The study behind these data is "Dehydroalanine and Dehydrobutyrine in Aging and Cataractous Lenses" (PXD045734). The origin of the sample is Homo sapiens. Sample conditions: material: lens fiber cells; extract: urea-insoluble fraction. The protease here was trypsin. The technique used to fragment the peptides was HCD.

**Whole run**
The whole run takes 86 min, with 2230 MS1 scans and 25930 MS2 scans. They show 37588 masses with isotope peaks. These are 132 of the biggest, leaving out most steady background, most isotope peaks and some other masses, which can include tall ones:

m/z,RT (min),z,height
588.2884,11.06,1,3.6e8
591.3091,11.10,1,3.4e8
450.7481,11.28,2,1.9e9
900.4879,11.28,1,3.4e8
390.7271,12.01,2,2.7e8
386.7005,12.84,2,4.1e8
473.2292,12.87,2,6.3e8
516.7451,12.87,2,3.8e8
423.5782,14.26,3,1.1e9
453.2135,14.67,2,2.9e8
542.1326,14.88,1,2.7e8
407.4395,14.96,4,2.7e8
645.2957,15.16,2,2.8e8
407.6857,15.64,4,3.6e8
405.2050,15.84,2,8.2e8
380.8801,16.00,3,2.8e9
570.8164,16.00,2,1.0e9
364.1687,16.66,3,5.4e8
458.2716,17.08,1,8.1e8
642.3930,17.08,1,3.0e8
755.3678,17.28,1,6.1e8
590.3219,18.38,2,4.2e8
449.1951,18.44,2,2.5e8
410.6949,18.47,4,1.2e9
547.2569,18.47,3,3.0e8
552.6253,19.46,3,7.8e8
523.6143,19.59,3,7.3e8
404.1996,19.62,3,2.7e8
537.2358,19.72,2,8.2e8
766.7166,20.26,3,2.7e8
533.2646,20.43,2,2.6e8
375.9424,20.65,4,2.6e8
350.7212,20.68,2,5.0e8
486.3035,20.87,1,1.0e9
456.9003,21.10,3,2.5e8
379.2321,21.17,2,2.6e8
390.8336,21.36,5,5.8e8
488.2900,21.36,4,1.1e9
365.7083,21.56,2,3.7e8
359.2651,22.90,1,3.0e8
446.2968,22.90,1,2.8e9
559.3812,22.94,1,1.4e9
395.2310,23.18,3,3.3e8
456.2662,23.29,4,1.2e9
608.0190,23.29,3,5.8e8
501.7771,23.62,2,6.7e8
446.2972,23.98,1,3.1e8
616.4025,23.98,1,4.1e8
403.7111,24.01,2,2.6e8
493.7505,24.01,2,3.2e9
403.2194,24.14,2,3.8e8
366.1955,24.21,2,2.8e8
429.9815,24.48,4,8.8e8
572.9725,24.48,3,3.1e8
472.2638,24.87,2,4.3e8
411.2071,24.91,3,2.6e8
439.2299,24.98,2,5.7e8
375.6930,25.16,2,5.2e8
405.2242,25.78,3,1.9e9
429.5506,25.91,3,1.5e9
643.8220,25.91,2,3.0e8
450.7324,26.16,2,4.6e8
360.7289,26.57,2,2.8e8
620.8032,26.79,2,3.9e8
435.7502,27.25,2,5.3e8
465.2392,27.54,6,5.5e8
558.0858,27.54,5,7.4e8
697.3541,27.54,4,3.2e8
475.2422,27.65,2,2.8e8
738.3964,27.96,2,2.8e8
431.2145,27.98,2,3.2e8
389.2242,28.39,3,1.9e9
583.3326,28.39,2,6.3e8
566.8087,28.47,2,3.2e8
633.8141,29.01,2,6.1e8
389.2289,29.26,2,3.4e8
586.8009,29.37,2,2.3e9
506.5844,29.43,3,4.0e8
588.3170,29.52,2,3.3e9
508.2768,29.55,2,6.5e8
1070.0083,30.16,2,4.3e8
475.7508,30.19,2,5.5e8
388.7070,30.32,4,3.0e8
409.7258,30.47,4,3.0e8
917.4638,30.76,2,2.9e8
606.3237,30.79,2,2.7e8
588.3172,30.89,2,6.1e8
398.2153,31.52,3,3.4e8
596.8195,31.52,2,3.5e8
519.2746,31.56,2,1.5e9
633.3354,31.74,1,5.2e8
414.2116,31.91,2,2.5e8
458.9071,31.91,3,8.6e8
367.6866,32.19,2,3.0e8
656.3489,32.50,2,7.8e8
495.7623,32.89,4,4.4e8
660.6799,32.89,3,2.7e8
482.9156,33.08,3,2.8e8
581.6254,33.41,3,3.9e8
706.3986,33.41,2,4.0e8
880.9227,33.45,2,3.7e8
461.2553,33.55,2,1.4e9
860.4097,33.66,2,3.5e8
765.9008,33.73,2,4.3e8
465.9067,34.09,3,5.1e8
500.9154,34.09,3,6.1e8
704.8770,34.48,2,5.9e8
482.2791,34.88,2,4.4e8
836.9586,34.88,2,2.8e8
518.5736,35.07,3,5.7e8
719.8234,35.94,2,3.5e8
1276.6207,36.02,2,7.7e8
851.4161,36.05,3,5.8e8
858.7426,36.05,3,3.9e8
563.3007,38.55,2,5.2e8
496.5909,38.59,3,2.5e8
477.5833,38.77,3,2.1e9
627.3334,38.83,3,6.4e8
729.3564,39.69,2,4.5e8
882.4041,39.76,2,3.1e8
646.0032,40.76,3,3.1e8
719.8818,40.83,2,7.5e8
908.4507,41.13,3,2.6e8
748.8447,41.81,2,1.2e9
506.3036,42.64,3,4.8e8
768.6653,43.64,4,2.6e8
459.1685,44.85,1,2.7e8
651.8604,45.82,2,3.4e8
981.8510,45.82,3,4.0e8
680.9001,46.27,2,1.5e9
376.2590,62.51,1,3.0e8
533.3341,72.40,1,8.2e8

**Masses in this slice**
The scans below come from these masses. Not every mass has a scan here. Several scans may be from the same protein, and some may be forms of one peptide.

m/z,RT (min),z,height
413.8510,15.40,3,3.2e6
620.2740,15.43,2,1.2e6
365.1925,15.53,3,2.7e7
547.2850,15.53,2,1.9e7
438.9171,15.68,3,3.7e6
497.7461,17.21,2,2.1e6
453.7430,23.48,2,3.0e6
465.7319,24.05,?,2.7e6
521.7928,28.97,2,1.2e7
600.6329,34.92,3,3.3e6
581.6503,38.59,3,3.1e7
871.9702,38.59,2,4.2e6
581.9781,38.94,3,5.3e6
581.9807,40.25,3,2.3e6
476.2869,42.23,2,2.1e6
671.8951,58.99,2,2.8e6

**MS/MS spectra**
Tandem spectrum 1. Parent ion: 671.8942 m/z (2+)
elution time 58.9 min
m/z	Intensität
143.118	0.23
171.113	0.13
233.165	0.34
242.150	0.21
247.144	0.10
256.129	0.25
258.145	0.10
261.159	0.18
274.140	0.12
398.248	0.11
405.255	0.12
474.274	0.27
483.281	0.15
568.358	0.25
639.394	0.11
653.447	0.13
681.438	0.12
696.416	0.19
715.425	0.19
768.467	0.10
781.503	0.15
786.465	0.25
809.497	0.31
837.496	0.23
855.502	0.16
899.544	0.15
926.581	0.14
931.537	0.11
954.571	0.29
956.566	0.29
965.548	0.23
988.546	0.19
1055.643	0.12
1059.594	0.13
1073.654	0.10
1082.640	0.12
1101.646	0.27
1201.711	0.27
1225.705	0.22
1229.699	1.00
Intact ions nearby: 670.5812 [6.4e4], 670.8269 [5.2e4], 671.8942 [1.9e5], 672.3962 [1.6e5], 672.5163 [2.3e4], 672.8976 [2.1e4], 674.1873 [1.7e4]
Fragment ions:
mz,ion
261.159,y2+
988.546,y8+
1101.646,y9+
242.150,b2+
855.502,b7+
954.571,b8+
1082.640,b9+
837.496,b7-H2O+
926.581,a8+
Proposed sequence: QLIKSQ[+0.9840]RVQNK
Probability correct: 0.50
Close rivals: QLIKSQRVQ[+0.9840]NK (prob. 0.35); QLIKSQR[+0.9840]VQNK (prob. 0.10)
From: Phosphatidylinositol 3,4,5-trisphosphate 5-phosphatase 2 (INPPL1, O15357)

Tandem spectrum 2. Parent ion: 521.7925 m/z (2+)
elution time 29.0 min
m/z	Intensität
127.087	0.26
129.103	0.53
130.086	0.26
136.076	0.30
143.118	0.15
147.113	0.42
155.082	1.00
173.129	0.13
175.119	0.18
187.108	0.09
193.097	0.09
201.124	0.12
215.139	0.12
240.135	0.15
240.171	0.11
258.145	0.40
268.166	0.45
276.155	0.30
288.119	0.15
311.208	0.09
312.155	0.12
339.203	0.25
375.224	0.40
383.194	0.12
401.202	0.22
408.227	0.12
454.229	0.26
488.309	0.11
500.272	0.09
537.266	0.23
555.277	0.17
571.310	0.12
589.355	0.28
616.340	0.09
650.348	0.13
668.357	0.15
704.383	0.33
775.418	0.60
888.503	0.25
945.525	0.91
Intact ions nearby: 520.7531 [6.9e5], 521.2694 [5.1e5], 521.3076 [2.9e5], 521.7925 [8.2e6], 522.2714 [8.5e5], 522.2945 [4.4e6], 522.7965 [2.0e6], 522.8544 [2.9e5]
Fragment ions:
mz,ion
147.113,y1+
276.155,y2+
375.224,y3+
488.309,y4+
589.355,y5+
704.383,y6+
775.418,y7+
888.503,y8+
945.525,y9+
155.082,b2+
268.166,b3+
339.203,b4+
454.229,b5+
555.277,b6+
668.357,b7+
129.103,y1-H2O+
130.086,y1-NH3+
258.145,y2-H2O+
537.266,b6-H2O+
650.348,b7-H2O+
127.087,a2+
240.171,a3+
311.208,a4+
215.139,TI internal
288.119,ADT internal
401.202,LADT internal
Proposed sequence: PGLADTIVEK
Probability correct: 0.99
From: Glycogen phosphorylase, brain form (PYGB, P11216)

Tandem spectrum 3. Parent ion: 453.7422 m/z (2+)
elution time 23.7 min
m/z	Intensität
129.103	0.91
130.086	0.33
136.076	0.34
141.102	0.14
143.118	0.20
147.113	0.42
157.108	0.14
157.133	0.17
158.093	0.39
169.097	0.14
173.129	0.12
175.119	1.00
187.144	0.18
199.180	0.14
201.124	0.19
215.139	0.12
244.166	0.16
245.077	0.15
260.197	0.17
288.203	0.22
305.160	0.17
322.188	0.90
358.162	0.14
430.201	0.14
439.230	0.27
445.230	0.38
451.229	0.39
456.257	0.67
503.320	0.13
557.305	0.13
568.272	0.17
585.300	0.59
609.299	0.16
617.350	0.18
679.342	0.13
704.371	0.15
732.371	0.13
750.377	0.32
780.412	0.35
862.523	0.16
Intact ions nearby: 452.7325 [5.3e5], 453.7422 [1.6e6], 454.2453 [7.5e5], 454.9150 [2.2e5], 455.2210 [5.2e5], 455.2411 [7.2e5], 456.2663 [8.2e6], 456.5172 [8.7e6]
Fragment ions:
mz,ion
175.119,y1+
322.188,y2+
451.229,y3+
456.257,b4+
585.300,b5+
732.371,b6+
157.108,y1-H2O+
158.093,y1-NH3+
305.160,y2-NH3+
439.230,b4-NH3+
568.272,b5-NH3+
557.305,a5+
704.371,a6+
445.230,p-NH3++
Proposed sequence: QAKQEFR
Probability correct: 0.80
Close rivals: something else (prob. 0.20)
From: Bromodomain adjacent to zinc finger domain protein 1A (BAZ1A, Q9NRL2), if the peptide is right

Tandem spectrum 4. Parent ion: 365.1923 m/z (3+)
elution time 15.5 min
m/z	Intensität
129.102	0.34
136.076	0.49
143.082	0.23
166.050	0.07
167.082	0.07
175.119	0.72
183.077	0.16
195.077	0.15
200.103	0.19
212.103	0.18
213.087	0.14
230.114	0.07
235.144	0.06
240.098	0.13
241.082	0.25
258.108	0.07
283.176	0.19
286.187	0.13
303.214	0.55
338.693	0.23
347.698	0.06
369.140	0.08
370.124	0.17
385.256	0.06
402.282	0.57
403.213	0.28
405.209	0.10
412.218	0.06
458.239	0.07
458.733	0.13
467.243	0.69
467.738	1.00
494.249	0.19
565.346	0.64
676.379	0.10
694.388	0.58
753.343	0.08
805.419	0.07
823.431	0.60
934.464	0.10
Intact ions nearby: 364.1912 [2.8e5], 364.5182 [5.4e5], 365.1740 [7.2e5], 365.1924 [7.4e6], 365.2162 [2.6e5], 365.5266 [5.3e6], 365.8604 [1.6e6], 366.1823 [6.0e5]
Fragment ions:
mz,ion
175.119,y1+
303.214,y2+
402.282,y3+
565.346,y4+
283.176,y4++
694.388,y5+
347.698,y5++
823.431,y6+
412.218,y6++
143.082,b2+
286.187,y2-NH3+
385.256,y3-NH3+
676.379,y5-H2O+
338.693,y5-H2O++
805.419,y6-H2O+
403.213,y6-H2O++
934.464,y7-NH3+
467.243,y7-H2O++
467.738,y7-NH3++
200.103,AQ internal
230.114,QE-CO internal
240.098,QE-H2O internal
258.108,QE internal
136.076,immonium Y
Proposed sequence: AAQEEYVKR
Probability correct: 0.99
From: Fructose-bisphosphate aldolase A (ALDOA, P04075)

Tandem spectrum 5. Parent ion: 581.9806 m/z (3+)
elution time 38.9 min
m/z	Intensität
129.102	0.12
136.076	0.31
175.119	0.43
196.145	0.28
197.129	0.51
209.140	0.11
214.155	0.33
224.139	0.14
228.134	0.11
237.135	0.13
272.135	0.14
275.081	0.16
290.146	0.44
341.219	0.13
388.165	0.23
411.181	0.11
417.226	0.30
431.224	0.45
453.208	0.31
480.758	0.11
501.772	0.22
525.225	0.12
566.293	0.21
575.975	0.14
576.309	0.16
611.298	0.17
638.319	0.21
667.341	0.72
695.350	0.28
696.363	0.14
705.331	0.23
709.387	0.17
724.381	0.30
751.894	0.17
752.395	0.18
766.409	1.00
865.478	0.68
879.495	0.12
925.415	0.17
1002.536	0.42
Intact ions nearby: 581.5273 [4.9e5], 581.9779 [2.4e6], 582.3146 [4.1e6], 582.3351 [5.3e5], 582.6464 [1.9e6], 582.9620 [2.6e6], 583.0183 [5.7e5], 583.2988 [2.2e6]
Fragment ions:
mz,ion
175.119,y1+
290.146,y2+
453.208,y3+
566.293,y4+
667.341,y5+
766.409,y6+
865.478,y7+
1002.536,y8+
501.772,y8++
695.350,y11++
751.894,y12++
272.135,y2-H2O+
224.139,b2-H2O+
611.298,b5-H2O+
724.381,b6-H2O+
431.224,b7-H2O++
480.758,b8-H2O++
214.155,a2+
575.975,p-H2O+++
576.309,p-NH3+++
209.140,HV-CO internal
228.134,LN internal
237.135,HV internal
275.081,NC[+57.0215] internal
341.219,LLN internal
388.165,LNC[+57.0215] internal
411.181,C[+57.0215]LH internal
525.225,NC[+57.0215]LH internal
136.076,immonium Y
752.395,y12++ 13C
Proposed sequence: QLLNC[+57.0215]LHVVTLYN[+0.9840]R
Probability correct: 0.99
From: Glycogen phosphorylase, brain form (PYGB, P11216)

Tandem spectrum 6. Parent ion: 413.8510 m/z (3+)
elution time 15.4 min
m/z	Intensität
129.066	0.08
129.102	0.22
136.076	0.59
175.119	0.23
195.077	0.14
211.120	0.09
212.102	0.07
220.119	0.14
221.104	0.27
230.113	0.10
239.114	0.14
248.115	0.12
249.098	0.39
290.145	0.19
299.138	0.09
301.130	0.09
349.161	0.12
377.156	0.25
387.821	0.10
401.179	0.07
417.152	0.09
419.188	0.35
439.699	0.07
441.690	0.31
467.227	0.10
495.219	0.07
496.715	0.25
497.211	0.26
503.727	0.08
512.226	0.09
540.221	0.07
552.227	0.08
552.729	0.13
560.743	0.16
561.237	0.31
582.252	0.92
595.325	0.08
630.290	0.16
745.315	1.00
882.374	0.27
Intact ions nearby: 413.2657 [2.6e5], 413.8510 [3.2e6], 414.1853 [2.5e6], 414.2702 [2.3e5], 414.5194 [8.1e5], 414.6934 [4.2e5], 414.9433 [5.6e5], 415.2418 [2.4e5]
Fragment ions:
mz,ion
290.145,y2+
419.188,y3+
582.252,y4+
745.315,y5+
882.374,y6+
441.690,y6++
230.113,b2+
401.179,y3-H2O+
496.715,y7-H2O++
497.211,y7-NH3++
560.743,y8-H2O++
561.237,y8-NH3++
212.102,b2-H2O+
239.114,b4-H2O++
301.130,HY internal
136.076,immonium Y
Proposed sequence: TQQHYYERD
Probability correct: 0.99
From: Glycogen phosphorylase, brain form (PYGB, P11216)

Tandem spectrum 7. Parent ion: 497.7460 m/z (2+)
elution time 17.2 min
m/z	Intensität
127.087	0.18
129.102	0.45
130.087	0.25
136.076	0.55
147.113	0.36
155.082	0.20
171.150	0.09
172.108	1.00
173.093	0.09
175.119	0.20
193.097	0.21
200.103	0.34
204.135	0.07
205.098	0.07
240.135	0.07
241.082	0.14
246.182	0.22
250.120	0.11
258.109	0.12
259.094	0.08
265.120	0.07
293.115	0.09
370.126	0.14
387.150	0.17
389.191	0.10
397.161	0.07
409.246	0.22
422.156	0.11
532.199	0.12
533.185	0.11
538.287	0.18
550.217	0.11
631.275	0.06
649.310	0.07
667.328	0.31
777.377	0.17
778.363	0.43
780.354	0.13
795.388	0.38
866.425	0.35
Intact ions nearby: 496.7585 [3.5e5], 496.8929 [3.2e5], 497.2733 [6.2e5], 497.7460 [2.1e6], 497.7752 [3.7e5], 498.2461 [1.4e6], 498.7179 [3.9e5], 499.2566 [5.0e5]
Fragment ions:
mz,ion
147.113,y1+
246.182,y2+
409.246,y3+
538.287,y4+
667.328,y5+
795.388,y6+
866.425,y7+
200.103,b2+
129.102,y1-H2O+
130.087,y1-NH3+
777.377,y6-H2O+
778.363,y6-NH3+
389.191,y6-H2O++
172.108,a2+
241.082,EE-H2O internal
258.109,QE internal
259.094,EE internal
265.120,EY-CO internal
293.115,EY internal
387.150,QEE internal
422.156,EEY internal
550.217,QEEY internal
136.076,immonium Y
Proposed sequence: [+57.0215]-AAQEEYVK
Probability correct: 0.85
Close rivals: something else (prob. 0.15)
From: Fructose-bisphosphate aldolase A (ALDOA, P04075)

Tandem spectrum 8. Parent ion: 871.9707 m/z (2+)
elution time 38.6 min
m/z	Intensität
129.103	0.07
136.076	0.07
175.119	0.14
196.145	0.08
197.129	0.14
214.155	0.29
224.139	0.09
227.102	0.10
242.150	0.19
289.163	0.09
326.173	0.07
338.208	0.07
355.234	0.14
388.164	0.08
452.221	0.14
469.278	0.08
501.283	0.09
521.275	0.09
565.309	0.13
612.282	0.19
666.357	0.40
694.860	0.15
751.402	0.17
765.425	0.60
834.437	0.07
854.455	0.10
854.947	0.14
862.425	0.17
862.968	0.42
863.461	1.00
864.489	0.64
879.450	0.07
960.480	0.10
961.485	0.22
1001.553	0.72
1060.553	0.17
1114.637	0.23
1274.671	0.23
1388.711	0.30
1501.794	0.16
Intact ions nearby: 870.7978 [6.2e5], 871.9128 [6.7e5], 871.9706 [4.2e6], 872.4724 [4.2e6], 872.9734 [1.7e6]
Against scan 5, the neutral mass is about 0.99 Da lighter. Shared peaks include scan 5's y1+. Moved by the same mass: that scan's y3+ to 452.221, y4+ to 565.309, y5+ to 666.357, y6+ to 765.425, y7+ to 864.489.
Fragment ions:
mz,ion
175.119,y1+
289.163,y2+
452.221,y3+
565.309,y4+
666.357,y5+
765.425,y6+
864.489,y7+
1001.553,y8+
501.283,y8++
1114.637,y9+
1274.671,y10+
1388.711,y11+
694.860,y11++
1501.794,y12+
751.402,y12++
242.150,b2+
355.234,b3+
469.278,b4+
879.450,b7+
224.139,b2-H2O+
338.208,b3-NH3+
612.282,b5-NH3+
862.425,b7-NH3+
961.485,b8-NH3+
1060.553,b9-NH3+
214.155,a2+
862.968,p-H2O++
863.461,p-NH3++
388.164,LNC[+57.0215] internal
136.076,immonium Y
Proposed sequence: QLLNC[+57.0215]LHVVTLYNR
Probability correct: 0.99
From: Glycogen phosphorylase, brain form (PYGB, P11216)

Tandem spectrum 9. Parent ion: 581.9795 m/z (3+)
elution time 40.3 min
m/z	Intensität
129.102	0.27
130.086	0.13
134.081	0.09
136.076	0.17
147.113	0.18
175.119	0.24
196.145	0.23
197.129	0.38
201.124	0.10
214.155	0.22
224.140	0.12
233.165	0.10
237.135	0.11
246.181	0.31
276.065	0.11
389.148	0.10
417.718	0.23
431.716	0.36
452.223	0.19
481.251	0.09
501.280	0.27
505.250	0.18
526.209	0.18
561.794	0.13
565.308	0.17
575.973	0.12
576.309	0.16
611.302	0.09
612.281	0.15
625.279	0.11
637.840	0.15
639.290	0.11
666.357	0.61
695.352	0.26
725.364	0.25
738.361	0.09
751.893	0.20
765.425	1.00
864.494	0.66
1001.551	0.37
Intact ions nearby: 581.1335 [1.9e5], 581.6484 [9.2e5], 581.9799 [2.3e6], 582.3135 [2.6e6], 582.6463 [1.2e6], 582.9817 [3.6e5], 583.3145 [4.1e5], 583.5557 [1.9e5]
The same precursor as scan 5. A modification may sit on another residue here, which would move the fragments between the two sites. Recurring here: scan 5's y1+, y11++ and y12++.
Fragment ions:
mz,ion
175.119,y1+
452.223,y3+
565.308,y4+
666.357,y5+
765.425,y6+
864.494,y7+
1001.551,y8+
501.280,y8++
637.840,y10++
695.352,y11++
751.893,y12++
224.140,b2-H2O+
612.281,b5-H2O+
725.364,b6-H2O+
431.716,b7-H2O++
481.251,b8-H2O++
214.155,a2+
575.973,p-H2O+++
576.309,p-NH3+++
201.124,VT internal
237.135,HV internal
276.065,N[+0.9840]C[+57.0215] internal
389.148,LN[+0.9840]C[+57.0215] internal
526.209,N[+0.9840]C[+57.0215]LH internal
136.076,immonium Y
Proposed sequence: QLLN[+0.9840]C[+57.0215]LHVVTLYNR
Probability correct: 0.98
From: Glycogen phosphorylase, brain form (PYGB, P11216)

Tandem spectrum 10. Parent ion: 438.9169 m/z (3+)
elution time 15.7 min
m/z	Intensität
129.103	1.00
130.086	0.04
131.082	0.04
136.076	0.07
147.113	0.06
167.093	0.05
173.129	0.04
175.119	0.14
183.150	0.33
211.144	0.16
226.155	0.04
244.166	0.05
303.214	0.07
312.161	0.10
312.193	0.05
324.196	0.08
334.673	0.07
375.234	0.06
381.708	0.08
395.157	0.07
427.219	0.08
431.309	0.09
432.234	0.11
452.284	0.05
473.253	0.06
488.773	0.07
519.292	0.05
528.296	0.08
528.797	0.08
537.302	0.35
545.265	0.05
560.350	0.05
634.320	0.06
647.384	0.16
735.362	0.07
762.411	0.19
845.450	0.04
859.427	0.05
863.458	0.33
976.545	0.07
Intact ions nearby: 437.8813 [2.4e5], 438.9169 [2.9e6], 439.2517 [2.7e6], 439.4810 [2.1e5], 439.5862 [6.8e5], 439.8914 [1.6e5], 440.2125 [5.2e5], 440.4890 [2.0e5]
Fragment ions:
mz,ion
147.113,y1+
303.214,y2+
431.309,y3+
560.350,y4+
647.384,y5+
324.196,y5++
762.411,y6+
381.708,y6++
863.458,y7+
432.234,y7++
976.545,y8+
488.773,y8++
537.302,y9++
452.284,b4+
129.103,y1-H2O+
130.086,y1-NH3+
845.450,y7-H2O+
528.296,y9-H2O++
183.150,PL-CO internal
211.144,PL internal
226.155,KP internal
312.193,PLT internal
427.219,PLTD internal
528.797,y9-H2O++ 13C
Proposed sequence: [+42.0106]-AKPLTDSEKRK
Probability correct: 0.99
From: Glycogen phosphorylase, brain form (PYGB, P11216)

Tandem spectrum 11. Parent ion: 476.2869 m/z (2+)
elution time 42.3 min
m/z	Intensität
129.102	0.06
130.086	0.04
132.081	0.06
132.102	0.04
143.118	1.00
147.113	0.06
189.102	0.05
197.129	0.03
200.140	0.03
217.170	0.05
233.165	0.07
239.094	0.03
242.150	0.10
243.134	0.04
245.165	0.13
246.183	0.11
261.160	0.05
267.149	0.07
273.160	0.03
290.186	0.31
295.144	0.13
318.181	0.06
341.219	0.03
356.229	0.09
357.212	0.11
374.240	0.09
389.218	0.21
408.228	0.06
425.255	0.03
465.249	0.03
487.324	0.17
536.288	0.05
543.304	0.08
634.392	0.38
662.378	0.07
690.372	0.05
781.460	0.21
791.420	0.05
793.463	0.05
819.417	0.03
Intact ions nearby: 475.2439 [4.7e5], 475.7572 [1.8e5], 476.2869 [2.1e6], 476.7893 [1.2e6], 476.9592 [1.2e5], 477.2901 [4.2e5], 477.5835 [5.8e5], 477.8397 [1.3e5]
Fragment ions:
mz,ion
147.113,y1+
246.183,y2+
374.240,y3+
487.324,y4+
634.392,y5+
781.460,y6+
318.181,b2+
465.249,b3+
129.102,y1-H2O+
130.086,y1-NH3+
356.229,y3-H2O+
357.212,y3-NH3+
143.118,a1+
290.186,a2+
233.165,FL-CO internal
242.150,LQ internal
261.160,FL internal
267.149,FF-CO internal
295.144,FF internal
341.219,LQV internal
389.218,FLQ internal
408.228,FFL internal
536.288,FFLQ internal
Proposed sequence: [+57.0215]-LFFLQVK
Probability correct: 0.85
Close rivals: something else (prob. 0.15)
From: Moesin (MSN, P26038) (or a close relative)

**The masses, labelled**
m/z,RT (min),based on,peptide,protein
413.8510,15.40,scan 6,TQQHYYERD,PYGB
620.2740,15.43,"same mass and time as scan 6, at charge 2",TQQHYYERD,PYGB
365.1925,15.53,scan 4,AAQEEYVKR,ALDOA
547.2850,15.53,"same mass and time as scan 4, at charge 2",AAQEEYVKR,ALDOA
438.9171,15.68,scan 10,[+42.0106]-AKPLTDSEKRK,PYGB
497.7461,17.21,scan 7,[+57.0215]-AAQEEYVK,ALDOA
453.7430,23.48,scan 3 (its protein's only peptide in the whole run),QAKQEFR (uncertain),"BAZ1A, if the peptide is right (rests on one peptide)"
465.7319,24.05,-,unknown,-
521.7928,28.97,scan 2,PGLADTIVEK,PYGB
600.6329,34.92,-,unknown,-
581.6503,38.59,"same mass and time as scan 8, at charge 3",QLLNC[+57.0215]LHVVTLYNR,PYGB
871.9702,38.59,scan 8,QLLNC[+57.0215]LHVVTLYNR,PYGB
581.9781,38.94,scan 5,QLLNC[+57.0215]LHVVTLYN[+0.9840]R,PYGB
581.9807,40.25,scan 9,QLLN[+0.9840]C[+57.0215]LHVVTLYNR,PYGB
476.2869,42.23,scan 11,[+57.0215]-LFFLQVK,MSN (or a close relative)
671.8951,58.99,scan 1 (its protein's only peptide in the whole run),QLIKSQ[+0.9840]RVQNK (site uncertain),INPPL1 (rests on one peptide)

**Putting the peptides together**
- Scans 2, 5, 6, 8, 9 and 10: 4 peptides of Glycogen phosphorylase, brain form (PYGB, P11216). These scans cover residues 2-12, 71-79, 498-507 and 577-590 of its 843 residues.
- Scans 4 and 7: 2 peptides of Fructose-bisphosphate aldolase A (ALDOA, P04075). These scans cover residues 323-331 of its 364 residues.